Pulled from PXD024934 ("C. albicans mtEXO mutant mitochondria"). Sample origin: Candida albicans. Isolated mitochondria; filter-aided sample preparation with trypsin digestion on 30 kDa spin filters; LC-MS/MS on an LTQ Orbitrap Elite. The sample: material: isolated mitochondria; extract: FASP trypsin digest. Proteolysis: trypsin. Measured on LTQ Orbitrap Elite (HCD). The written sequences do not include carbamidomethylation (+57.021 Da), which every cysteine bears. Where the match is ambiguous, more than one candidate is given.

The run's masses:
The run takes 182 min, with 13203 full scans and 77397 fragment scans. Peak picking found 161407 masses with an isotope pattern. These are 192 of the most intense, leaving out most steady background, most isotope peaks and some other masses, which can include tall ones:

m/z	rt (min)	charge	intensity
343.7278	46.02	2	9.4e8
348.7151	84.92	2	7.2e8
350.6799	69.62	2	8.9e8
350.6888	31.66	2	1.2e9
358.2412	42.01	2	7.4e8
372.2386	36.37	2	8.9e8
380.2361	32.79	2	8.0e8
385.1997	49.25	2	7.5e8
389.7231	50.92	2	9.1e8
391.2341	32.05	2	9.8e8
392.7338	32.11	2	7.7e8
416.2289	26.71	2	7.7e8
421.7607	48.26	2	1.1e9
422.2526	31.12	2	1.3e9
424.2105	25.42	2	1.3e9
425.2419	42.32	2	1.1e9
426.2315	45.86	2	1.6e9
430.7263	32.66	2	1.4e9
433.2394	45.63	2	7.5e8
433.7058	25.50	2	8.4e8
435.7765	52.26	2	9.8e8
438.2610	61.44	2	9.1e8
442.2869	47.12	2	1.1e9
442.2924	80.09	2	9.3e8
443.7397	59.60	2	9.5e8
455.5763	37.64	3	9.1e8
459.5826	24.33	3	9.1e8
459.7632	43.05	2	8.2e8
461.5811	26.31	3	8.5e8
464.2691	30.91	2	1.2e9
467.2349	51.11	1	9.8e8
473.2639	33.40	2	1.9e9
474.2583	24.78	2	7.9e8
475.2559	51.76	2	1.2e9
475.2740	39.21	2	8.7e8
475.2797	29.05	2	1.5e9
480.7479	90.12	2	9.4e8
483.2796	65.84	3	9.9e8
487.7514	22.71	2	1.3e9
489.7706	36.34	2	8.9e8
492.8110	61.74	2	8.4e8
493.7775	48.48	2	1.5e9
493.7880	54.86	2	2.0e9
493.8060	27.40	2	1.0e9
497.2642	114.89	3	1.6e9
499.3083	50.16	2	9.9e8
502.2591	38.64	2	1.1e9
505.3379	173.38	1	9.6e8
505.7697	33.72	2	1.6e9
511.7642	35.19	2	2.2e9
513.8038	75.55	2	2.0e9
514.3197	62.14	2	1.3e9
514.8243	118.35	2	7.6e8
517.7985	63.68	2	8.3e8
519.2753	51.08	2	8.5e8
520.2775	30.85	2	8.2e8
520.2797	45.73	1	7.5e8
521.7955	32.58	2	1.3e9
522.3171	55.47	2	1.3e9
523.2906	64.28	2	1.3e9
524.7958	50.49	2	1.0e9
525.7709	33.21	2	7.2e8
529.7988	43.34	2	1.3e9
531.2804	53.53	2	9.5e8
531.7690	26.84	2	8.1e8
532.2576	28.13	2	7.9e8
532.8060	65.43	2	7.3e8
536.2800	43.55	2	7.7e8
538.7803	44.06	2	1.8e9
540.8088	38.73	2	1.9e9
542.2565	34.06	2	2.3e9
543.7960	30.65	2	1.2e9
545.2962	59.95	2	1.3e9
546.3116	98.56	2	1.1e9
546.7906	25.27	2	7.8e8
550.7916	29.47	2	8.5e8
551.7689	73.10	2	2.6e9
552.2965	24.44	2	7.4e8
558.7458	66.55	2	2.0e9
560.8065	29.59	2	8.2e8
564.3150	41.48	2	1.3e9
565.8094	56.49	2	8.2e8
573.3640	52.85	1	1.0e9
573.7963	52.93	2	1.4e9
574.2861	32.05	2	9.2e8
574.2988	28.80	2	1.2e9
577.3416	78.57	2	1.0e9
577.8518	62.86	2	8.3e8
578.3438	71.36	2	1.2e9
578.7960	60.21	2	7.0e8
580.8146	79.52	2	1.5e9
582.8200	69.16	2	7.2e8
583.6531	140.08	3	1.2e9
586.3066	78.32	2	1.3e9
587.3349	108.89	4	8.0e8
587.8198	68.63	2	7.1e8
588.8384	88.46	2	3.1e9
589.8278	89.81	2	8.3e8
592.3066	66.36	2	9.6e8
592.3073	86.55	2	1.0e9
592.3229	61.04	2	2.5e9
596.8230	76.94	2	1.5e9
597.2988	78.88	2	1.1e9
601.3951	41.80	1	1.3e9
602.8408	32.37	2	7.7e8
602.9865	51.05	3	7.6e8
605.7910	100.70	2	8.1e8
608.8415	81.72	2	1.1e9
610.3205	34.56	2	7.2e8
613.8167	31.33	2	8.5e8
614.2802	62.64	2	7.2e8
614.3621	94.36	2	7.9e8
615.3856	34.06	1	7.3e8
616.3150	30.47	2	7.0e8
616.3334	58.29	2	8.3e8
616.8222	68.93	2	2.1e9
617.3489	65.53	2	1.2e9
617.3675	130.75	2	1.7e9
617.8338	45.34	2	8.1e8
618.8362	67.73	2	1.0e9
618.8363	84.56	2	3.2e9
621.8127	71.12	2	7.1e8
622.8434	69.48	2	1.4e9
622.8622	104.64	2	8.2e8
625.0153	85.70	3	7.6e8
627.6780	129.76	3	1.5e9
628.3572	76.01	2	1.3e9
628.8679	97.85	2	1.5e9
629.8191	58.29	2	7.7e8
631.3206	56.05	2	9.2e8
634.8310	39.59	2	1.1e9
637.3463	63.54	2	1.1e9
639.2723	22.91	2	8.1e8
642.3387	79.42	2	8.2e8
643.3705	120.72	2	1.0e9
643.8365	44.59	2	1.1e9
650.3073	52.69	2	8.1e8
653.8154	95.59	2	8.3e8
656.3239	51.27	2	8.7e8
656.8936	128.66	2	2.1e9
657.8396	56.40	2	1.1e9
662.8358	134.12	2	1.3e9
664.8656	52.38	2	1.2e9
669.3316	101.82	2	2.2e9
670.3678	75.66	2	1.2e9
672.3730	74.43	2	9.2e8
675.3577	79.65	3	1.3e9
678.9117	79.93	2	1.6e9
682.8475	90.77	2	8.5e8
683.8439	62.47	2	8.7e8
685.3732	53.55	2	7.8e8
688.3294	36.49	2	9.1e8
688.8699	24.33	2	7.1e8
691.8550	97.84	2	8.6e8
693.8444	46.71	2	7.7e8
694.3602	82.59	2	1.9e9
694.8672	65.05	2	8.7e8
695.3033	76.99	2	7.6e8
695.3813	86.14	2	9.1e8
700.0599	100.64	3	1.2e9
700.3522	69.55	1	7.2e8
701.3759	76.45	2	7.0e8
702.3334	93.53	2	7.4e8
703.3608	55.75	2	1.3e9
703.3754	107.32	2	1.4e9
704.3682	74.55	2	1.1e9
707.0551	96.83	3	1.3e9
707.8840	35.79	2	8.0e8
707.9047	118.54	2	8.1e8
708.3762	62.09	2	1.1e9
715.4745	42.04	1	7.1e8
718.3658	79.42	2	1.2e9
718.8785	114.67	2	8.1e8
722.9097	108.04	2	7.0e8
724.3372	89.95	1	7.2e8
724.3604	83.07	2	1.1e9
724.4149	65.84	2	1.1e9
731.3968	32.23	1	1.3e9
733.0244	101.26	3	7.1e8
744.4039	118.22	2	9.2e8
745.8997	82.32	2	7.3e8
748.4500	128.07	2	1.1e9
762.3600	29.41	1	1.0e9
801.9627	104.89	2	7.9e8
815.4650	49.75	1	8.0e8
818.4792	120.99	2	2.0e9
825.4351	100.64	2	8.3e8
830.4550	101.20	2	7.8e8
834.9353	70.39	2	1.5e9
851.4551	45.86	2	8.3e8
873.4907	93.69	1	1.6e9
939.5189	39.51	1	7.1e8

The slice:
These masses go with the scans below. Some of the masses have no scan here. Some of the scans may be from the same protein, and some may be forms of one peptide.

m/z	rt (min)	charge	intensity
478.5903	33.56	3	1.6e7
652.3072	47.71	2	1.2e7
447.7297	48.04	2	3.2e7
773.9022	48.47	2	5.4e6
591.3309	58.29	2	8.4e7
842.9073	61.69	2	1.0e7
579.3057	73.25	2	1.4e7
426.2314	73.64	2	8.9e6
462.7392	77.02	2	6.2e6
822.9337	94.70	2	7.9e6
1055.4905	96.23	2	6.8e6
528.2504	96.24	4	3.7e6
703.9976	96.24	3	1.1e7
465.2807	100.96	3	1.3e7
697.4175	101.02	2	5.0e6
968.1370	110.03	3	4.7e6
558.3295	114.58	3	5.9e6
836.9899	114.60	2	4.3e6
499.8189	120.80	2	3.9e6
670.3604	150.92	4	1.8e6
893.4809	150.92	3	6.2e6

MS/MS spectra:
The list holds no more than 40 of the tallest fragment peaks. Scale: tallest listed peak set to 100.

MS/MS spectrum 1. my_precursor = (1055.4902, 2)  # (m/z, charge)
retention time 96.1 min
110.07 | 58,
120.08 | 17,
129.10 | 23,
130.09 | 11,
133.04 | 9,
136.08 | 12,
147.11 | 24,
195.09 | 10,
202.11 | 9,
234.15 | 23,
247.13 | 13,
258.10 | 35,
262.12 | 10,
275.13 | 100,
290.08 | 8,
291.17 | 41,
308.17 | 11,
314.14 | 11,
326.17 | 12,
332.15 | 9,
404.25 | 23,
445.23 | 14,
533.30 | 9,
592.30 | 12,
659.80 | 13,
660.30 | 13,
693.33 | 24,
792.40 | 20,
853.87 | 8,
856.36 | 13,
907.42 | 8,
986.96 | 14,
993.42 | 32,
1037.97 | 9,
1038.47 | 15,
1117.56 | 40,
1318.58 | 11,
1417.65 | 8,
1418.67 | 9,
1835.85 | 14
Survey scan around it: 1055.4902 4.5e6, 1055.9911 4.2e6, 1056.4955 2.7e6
Identified fragments:
  110.07 imm. H
  120.08 imm. F
  129.10 y1-H2O
  130.09 y1-NH3
  133.04 imm. C(cam)
  147.11 y1
  195.09 int HG
  234.15 y2
  247.13 a2
  275.13 b2
  290.08 int CE
  291.17 y3
  308.17 int HGL
  314.14 b3-H2O
  326.17 int DPL
  332.15 b3
  404.25 y4
  445.23 b4
  533.30 y5
  592.30 b5
  659.80 b12^2
  660.30 b12^2 13C
  693.33 y6
  792.40 y7
  853.87 b15^2
  907.42 y8
  986.96 y18^2
  993.42 b9
  1117.56 y10
  1318.58 b12
  1417.65 b13
  1418.67 b13 13C
  1835.85 y17
Possible sequences:
* HHGLFGDNDPLDVCEIGSK (0.99)
From: inorganic diphosphatase (CAALFM_C109440WA, Q5APF8)

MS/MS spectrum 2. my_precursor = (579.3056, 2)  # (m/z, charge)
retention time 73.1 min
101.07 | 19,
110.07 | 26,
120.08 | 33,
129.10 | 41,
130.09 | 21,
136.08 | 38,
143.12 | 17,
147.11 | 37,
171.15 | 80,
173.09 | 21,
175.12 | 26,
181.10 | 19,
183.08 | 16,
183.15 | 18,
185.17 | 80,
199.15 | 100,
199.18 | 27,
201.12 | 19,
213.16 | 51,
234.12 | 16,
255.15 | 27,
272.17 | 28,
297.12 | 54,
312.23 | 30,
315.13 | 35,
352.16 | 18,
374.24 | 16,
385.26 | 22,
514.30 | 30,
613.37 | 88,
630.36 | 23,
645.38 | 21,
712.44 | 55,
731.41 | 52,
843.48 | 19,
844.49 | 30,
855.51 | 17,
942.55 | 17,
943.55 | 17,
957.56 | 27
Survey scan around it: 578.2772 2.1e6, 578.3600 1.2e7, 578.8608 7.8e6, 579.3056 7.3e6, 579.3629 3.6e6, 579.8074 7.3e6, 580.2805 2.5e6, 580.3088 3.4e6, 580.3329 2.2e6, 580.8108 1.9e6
Identified fragments:
  173.09 a2
  175.12 y1
  183.08 b2-H2O
  255.15 y2-NH3
  272.17 y2
  297.12 b3-H2O
  315.13 b3
  385.26 y3
  514.30 y4
  613.37 y5
  712.44 y6
  843.48 y7
Possible sequences:
* EANMVVEIPR (0.99)
From: inorganic diphosphatase (CAALFM_C109440WA, Q5APF8)
Another precursor seems to contribute: VVLITGAGAGLGK (2+), giving y1 147.11, b2 199.15, b3 312.23, y4 374.24, y8 630.36, y9 731.41, y10 844.49

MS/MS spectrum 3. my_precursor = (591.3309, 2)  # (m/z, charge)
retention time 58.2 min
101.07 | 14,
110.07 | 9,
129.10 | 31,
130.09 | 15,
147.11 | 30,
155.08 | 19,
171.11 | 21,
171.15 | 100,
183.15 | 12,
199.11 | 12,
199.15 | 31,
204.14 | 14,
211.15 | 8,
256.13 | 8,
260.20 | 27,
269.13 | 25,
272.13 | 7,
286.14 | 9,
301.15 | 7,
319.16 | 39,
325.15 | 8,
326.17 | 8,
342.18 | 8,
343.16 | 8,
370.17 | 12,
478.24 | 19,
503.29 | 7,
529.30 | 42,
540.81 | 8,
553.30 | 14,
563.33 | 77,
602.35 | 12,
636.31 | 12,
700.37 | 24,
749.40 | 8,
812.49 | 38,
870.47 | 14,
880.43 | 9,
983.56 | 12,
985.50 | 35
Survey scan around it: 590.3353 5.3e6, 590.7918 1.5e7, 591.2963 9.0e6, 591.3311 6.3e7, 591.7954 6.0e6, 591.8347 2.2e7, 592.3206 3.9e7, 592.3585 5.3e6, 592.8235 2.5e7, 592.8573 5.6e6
Identified fragments:
  101.07 imm. Q
  129.10 y1-H2O
  130.09 y1-NH3
  147.11 y1
  171.11 a2
  199.11 b2
  256.13 b3
  260.20 y2
  269.13 int PGN
  342.18 a4
  343.16 int VQD
  370.17 b4
  503.29 y4
  540.81 y10^2
  553.30 int PIVQD
  602.35 y5
  812.49 y7
  983.56 y9
Possible sequences:
* TPGNPIVQDIK (0.99)
From: inorganic diphosphatase (CAALFM_C109440WA, Q5APF8)

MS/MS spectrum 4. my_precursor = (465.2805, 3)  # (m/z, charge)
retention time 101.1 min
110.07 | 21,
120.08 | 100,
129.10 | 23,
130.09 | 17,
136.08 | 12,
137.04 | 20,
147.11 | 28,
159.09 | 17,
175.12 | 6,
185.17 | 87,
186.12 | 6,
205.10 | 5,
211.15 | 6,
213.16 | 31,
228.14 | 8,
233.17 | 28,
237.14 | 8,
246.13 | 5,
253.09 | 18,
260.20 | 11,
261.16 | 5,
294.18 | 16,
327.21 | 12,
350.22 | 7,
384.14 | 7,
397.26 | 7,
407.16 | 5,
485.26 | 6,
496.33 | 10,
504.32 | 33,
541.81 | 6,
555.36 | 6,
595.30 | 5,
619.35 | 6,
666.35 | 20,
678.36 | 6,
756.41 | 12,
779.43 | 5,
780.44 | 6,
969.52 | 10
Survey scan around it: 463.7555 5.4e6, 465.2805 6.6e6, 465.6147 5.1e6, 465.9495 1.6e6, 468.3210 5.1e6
Identified fragments:
  110.07 imm. H
  120.08 imm. F
  129.10 y1-H2O
  130.09 y1-NH3
  147.11 y1
  185.17 a2
  211.15 int PL
  213.16 b2
  228.14 int IN
  233.17 int LF-CO
  237.14 int VH
  253.09 int HD
  261.16 int LF
  294.18 y2
  327.21 int VIN
  485.26 y8^2
  504.32 y4
  541.81 y9^2
  619.35 y5
  756.41 y6
  969.52 y8
Possible sequences:
* VIVINVHDPLFK (0.99)
From: inorganic diphosphatase (CAALFM_C109440WA, Q5APF8)

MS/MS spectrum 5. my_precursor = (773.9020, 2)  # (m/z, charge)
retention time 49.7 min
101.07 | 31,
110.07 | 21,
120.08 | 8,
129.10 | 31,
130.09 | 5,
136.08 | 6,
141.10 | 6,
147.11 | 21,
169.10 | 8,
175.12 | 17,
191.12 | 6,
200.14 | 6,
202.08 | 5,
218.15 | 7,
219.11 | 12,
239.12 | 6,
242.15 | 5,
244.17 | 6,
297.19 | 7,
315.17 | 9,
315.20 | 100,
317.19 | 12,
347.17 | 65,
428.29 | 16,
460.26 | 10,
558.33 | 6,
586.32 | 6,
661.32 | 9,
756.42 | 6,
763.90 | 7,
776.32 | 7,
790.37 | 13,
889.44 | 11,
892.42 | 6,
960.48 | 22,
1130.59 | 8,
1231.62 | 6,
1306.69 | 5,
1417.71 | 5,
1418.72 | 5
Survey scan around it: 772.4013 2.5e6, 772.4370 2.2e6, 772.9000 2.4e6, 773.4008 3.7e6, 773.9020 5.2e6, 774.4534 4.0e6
Identified fragments: no ion series assigned
Possible sequences: unidentified

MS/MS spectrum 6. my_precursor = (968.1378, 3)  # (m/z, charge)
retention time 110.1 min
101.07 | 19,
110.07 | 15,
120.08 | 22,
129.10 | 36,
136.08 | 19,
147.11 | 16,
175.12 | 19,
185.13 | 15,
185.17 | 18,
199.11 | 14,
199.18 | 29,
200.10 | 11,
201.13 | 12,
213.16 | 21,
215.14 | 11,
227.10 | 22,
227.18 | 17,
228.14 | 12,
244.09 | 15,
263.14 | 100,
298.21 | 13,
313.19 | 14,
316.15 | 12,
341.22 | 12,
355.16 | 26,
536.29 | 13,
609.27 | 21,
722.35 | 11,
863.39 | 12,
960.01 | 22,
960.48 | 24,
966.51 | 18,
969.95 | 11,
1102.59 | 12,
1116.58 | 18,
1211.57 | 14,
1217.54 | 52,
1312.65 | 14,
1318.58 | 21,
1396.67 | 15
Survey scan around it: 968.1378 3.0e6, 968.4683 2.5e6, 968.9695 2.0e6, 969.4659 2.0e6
Identified fragments:
  101.07 imm. Q
  120.08 imm. F
  129.10 y1-H2O
  147.11 y1
  201.13 b2
  316.15 b3
  355.16 int PEQ
  609.27 y10^2
  863.39 y7
  1116.58 b9
  1217.54 y10
  1318.58 y11
Possible sequences:
* LSDLKPWEFPEQITPEQSEQEQDK selected as M+1 (0.90)
From: FAS1 domain-containing protein CaO19.3004 (CAALFM_C103120WA, Q5AI48)

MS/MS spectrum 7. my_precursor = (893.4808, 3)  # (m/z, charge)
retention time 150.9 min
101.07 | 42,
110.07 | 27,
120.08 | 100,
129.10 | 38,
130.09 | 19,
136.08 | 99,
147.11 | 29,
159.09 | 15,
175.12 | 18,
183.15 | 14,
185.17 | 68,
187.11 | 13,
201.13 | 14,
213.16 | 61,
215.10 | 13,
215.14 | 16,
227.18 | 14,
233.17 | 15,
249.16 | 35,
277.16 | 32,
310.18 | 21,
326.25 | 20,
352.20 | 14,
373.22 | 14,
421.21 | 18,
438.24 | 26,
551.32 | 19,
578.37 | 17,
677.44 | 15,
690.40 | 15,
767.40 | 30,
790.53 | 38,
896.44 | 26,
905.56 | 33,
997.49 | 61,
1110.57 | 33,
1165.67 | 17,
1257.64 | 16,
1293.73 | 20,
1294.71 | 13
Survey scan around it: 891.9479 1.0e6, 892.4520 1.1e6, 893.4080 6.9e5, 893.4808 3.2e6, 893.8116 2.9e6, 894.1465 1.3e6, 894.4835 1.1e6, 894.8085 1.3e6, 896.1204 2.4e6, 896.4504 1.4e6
Identified fragments:
  101.07 imm. Q
  110.07 imm. H
  120.08 imm. F
  129.10 y1-H2O
  130.09 y1-NH3
  136.08 imm. Y
  147.11 y1
  185.17 a2
  213.16 b2
  215.14 int LT
  227.18 int LL
  310.18 y2
  326.25 b3
  352.20 int LTH
  421.21 y3-NH3
  438.24 y3
  551.32 y4
  677.44 b6
  767.40 y6
  790.53 b7
  896.44 y7
  997.49 y8
  1110.57 y9
  1165.67 b10
  1257.64 y10
  1293.73 b11
Possible sequences:
* LVLLTHLPDYQQFLTETDIQYK (0.99)
From: Cex1p (CEX1, A0A1D8PS67)

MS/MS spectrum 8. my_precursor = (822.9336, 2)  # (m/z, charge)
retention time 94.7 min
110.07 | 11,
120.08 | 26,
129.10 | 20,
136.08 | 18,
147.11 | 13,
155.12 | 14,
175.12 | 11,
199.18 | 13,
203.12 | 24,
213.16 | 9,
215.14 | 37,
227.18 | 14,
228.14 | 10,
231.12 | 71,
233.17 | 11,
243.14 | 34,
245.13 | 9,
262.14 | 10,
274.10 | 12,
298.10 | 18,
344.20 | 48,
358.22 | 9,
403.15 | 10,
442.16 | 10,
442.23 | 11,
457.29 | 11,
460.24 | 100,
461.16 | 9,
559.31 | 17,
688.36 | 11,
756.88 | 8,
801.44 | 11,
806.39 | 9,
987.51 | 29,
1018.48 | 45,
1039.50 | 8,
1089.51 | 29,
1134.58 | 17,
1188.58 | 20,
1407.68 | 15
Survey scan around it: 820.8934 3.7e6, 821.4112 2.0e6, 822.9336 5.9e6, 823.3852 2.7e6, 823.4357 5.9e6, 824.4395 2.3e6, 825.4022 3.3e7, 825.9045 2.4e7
Identified fragments:
  129.10 y1-H2O
  147.11 y1
  203.12 a2
  231.12 b2
  344.20 b3
  358.22 int MLI
  442.16 int PDND
  457.29 b4
  559.31 y5-H2O
  806.39 y7
  1018.48 y9
  1089.51 y10
  1188.58 y11
Possible sequences:
* VMLIVAPDNDSLETK (0.99)
From: FAS1 domain-containing protein CaO19.3004 (CAALFM_C103120WA, Q5AI48)

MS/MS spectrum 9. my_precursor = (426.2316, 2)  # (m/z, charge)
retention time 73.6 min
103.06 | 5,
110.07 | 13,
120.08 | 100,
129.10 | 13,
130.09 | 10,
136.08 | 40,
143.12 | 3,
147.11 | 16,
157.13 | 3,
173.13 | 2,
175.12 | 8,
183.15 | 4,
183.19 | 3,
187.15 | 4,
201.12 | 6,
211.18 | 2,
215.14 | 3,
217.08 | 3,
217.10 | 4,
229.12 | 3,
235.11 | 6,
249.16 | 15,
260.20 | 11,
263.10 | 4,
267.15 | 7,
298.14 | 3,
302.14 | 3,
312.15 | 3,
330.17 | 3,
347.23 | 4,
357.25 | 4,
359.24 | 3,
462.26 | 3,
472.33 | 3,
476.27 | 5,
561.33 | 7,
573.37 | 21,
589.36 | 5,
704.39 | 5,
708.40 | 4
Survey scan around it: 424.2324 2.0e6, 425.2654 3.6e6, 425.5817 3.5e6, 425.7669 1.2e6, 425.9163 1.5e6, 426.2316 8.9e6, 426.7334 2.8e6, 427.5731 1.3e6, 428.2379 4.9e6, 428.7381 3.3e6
Identified fragments:
  120.08 imm. F
  129.10 y1-H2O
  130.09 y1-NH3
  147.11 y1
  173.13 int SL-CO
  201.12 int SL
  217.08 int ES
  229.12 int DL
  235.11 a2
  260.20 y2
  263.10 b2
  330.17 int LES
  347.23 y3
  476.27 y4
  589.36 y5
  704.39 y6
Possible sequences:
* FDLESLK (0.75)
* FDISEIK (0.25)
From: FAS1 domain-containing protein CaO19.3004 (CAALFM_C103120WA, Q5AI48) (or a close relative), if the peptide is right

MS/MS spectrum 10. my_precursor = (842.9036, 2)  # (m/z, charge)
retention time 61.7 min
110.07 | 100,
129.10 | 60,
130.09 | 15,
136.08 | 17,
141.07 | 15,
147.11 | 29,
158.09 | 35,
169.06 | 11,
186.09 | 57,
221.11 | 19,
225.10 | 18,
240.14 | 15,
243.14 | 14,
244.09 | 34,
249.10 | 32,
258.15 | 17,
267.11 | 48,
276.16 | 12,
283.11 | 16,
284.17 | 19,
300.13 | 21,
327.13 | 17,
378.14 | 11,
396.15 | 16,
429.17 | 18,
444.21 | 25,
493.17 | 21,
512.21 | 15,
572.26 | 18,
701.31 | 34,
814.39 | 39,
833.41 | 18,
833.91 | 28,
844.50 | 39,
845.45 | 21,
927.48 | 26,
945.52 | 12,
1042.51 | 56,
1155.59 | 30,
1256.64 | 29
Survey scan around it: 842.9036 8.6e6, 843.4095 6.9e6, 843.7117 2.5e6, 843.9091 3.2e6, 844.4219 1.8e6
Identified fragments:
  110.07 imm. H
  129.10 y1-H2O
  130.09 y1-NH3
  147.11 y1
  158.09 a2
  169.06 b2-NH3
  186.09 b2
  243.14 int IE
  244.09 int NE
  283.11 b3-NH3
  284.17 y2
  300.13 b3
  429.17 b4
  444.21 y3
  512.21 b5-H2O
  572.26 y4
  701.31 y5
  814.39 y6
  833.91 precursor-H2O^2
  927.48 y7
  1042.51 y8
  1155.59 y9
  1256.64 y10
Possible sequences:
* NANETIDIIEQCHK (0.99)
From: inorganic diphosphatase (CAALFM_C109440WA, Q5APF8)

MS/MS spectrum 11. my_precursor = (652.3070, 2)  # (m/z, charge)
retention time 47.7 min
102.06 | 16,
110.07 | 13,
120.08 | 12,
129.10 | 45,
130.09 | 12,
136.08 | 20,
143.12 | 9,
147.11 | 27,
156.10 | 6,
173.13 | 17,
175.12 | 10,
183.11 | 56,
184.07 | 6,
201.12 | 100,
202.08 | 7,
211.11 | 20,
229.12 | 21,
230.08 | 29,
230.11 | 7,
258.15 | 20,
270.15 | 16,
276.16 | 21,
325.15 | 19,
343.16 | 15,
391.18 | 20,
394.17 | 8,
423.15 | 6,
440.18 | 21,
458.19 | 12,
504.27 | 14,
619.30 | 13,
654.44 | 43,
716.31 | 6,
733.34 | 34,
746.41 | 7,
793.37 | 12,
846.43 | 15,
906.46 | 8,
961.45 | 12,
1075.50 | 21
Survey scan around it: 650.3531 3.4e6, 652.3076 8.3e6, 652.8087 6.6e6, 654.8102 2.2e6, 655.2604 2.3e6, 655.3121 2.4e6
Identified fragments:
  102.06 a1
  129.10 y1-H2O
  130.09 y1-NH3
  147.11 y1
  201.12 a2
  202.08 int ND-CO
  211.11 b2-H2O
  229.12 b2
  230.08 int ND
  258.15 y2-H2O
  276.16 y2
  325.15 b3-H2O
  343.16 b3
  391.18 y3
  440.18 b4-H2O
  458.19 b4
  504.27 y4
  619.30 y5
  716.31 y6-NH3
  733.34 y6
  846.43 y7
  961.45 y8
  1075.50 y9
Possible sequences:
* EVNDINDLDEK (0.99)
From: inorganic diphosphatase (CAALFM_C109440WA, Q5APF8)

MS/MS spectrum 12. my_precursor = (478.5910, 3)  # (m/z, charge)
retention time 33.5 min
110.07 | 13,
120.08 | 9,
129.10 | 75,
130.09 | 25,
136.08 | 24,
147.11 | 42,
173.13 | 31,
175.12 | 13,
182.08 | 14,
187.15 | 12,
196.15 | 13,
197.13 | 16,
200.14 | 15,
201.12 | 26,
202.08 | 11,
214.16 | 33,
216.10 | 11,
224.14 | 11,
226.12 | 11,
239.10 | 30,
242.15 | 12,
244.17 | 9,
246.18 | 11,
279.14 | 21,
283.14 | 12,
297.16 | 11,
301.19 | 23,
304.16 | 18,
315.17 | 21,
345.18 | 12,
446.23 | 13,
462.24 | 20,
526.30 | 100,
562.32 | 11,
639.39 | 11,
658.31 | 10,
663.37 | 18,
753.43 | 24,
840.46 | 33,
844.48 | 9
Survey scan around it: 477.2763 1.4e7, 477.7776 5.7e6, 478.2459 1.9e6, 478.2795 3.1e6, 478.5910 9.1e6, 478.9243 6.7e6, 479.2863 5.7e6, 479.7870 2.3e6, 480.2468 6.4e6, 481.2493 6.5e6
Identified fragments:
  129.10 y1-H2O
  130.09 y1-NH3
  147.11 y1
  246.18 y2
  345.18 b3
  446.23 b4
  562.32 y5
  658.31 b6
  663.37 y6
Possible sequences:
* TDKTPDITNTTVK (0.99)
From: inorganic diphosphatase (CAALFM_C109440WA, Q5APF8)
Another precursor seems to contribute: LSNIPQGPK (2+), giving b2 201.12, y2 244.17, y3 301.19, b3 315.17, y5 526.30, y6 639.39, y7 753.43, y8 840.46

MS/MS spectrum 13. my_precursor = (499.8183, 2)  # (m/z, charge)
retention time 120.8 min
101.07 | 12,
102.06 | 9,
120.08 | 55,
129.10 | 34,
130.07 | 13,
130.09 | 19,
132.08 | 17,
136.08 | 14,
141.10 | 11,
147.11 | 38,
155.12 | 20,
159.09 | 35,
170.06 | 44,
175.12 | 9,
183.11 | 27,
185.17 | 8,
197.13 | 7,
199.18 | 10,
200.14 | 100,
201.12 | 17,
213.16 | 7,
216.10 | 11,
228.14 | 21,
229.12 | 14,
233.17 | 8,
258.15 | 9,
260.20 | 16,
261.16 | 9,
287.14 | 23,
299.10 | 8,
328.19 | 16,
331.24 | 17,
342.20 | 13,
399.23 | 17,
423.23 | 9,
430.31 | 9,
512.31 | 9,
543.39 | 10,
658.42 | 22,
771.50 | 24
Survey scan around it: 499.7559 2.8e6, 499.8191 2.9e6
Identified fragments:
  129.10 y1-H2O
  130.09 y1-NH3
  147.11 y1
  200.14 a2
  228.14 b2
  260.20 y2
  328.19 int DLV
  331.24 y3
  342.20 int LID
  399.23 int DLVA
  430.31 y4
  543.39 y5
  658.42 y6
  771.50 y7
Possible sequences:
* NLIDLVALK (0.99)
From: FAS1 domain-containing protein CaO19.3004 (CAALFM_C103120WA, Q5AI48)

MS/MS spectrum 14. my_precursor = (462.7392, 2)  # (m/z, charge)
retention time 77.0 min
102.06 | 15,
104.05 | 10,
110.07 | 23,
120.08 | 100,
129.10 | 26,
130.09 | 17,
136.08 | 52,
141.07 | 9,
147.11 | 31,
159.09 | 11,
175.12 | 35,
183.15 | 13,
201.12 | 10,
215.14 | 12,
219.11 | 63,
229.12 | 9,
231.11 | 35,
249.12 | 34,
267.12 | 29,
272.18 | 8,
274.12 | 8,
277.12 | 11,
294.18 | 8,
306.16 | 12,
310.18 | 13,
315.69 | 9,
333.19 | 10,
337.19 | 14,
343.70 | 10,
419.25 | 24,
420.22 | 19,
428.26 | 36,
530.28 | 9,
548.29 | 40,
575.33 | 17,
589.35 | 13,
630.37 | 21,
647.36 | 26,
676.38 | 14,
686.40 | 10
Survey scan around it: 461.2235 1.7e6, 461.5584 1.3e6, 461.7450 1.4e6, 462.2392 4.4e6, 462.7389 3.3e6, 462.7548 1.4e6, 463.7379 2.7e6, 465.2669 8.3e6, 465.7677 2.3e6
Identified fragments:
  104.05 imm. M
  129.10 y1-H2O
  130.09 y1-NH3
  136.08 imm. Y
  147.11 y1
  159.09 imm. W
  267.12 a2
  315.69 y5^2
  333.19 y2
  420.22 y3
  630.37 y5
Possible sequences:
* YMPISWK (0.75)
From: Cex1p (CEX1, A0A1D8PS67), if the peptide is right

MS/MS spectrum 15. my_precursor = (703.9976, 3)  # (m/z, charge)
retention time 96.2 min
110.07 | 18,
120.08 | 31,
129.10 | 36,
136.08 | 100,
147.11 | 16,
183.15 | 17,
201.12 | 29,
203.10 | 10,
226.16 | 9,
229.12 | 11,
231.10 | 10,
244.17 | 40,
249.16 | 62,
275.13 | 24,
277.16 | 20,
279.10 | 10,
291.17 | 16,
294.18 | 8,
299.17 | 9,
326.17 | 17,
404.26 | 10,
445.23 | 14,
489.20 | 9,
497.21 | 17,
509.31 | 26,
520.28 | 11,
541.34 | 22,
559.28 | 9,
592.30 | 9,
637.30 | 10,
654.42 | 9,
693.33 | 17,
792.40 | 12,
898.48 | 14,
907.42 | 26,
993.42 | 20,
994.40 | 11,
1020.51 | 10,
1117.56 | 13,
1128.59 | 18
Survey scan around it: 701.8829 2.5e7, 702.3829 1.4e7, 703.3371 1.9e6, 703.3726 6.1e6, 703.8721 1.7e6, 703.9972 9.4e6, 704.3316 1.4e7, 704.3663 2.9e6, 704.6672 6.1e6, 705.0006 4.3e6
Same neutral mass as scan 1, in a different charge state and at about the same time. The peaks in common include scan 1's b9, y1, y3, y4, y6, y7, y8 and y10.
Identified fragments:
  110.07 imm. H
  120.08 imm. F
  129.10 y1-H2O
  147.11 y1
  275.13 b2
  291.17 y3
  326.17 int DPL
  404.26 y4
  445.23 b4
  497.21 b9^2
  559.28 y10^2
  592.30 b5
  693.33 y6
  792.40 y7
  907.42 y8
  993.42 b9
  1020.51 y9
  1117.56 y10
Possible sequences:
* HHGLFGDNDPLDVCEIGSK (0.99)
From: inorganic diphosphatase (CAALFM_C109440WA, Q5APF8)

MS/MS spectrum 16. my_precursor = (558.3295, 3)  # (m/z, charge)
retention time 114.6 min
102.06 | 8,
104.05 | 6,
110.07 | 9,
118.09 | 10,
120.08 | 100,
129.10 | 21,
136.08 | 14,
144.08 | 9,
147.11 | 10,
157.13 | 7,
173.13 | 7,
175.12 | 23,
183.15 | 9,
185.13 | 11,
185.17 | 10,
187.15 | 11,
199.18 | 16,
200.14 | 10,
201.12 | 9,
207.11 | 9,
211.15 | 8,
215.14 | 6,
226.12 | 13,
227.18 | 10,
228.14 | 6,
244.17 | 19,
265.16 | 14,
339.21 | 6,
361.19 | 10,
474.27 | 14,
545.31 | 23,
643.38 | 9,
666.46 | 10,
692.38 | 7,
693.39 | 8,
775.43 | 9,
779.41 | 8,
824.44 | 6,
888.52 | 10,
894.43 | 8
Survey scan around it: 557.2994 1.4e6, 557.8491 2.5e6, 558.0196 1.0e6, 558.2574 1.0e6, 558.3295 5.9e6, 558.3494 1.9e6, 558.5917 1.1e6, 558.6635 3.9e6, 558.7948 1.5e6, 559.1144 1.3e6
Identified fragments:
  120.08 imm. F
  157.13 int AL-CO
  175.12 y1
  183.15 int PI-CO
  185.13 int AL
  187.15 a2
  199.18 int II-CO
  211.15 int PI
  215.14 b2
  227.18 int II
  361.19 y3
  474.27 y4
  545.31 y5
  666.46 b6
  692.38 y6
  779.41 y7
  894.43 y8
Possible sequences:
* TIKPIIIDSFALADR (0.99)
From: Cex1p (CEX1, A0A1D8PS67)

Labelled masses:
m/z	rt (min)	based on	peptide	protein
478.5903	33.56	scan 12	TDKTPDITNTTVK	inorganic diphosphatase (Q5APF8)
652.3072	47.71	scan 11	EVNDINDLDEK	inorganic diphosphatase (Q5APF8)
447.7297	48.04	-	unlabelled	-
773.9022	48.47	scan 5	unlabelled	-
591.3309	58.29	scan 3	TPGNPIVQDIK	inorganic diphosphatase (Q5APF8)
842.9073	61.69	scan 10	NANETIDIIEQCHK	inorganic diphosphatase (Q5APF8)
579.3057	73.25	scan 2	EANMVVEIPR	inorganic diphosphatase (Q5APF8)
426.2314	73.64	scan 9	FDLESLK (uncertain)	CAALFM_C103120WA (or a close relative), if the peptide is right
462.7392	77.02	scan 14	YMPISWK (uncertain)	CEX1, if the peptide is right
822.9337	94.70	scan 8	VMLIVAPDNDSLETK	CAALFM_C103120WA
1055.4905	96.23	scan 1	HHGLFGDNDPLDVCEIGSK	inorganic diphosphatase (Q5APF8)
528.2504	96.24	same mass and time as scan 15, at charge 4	HHGLFGDNDPLDVCEIGSK	inorganic diphosphatase (Q5APF8)
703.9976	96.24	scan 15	HHGLFGDNDPLDVCEIGSK	inorganic diphosphatase (Q5APF8)
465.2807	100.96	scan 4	VIVINVHDPLFK	inorganic diphosphatase (Q5APF8)
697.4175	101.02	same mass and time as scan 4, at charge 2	VIVINVHDPLFK	inorganic diphosphatase (Q5APF8)
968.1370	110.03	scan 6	LSDLKPWEFPEQITPEQSEQEQDK selected as M+1	CAALFM_C103120WA
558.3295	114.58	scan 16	TIKPIIIDSFALADR	CEX1
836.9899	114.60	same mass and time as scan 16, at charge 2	TIKPIIIDSFALADR	CEX1
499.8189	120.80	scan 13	NLIDLVALK	CAALFM_C103120WA
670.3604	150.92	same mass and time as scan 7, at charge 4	LVLLTHLPDYQQFLTETDIQYK	CEX1
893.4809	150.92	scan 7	LVLLTHLPDYQQFLTETDIQYK	CEX1

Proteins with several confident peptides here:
- Scans 1, 2, 3, 4, 10, 11, 12 and 15: 7 peptides of inorganic diphosphatase (CAALFM_C109440WA, Q5APF8). These scans cover residues 84-93, 105-115, 149-167, 195-217, 251-264 and 276-288 of its 324 residues.
- Scans 6, 8 and 13: 3 peptides of FAS1 domain-containing protein CaO19.3004 (CAALFM_C103120WA, Q5AI48). These scans cover residues 144-152 and 283-321 of its 410 residues. Scan 9 may belong here too.
- Scans 7 and 16: 2 peptides of Cex1p (CEX1, A0A1D8PS67). These scans cover residues 368-382 and 386-407 of its 745 residues. Scan 14 may belong here too.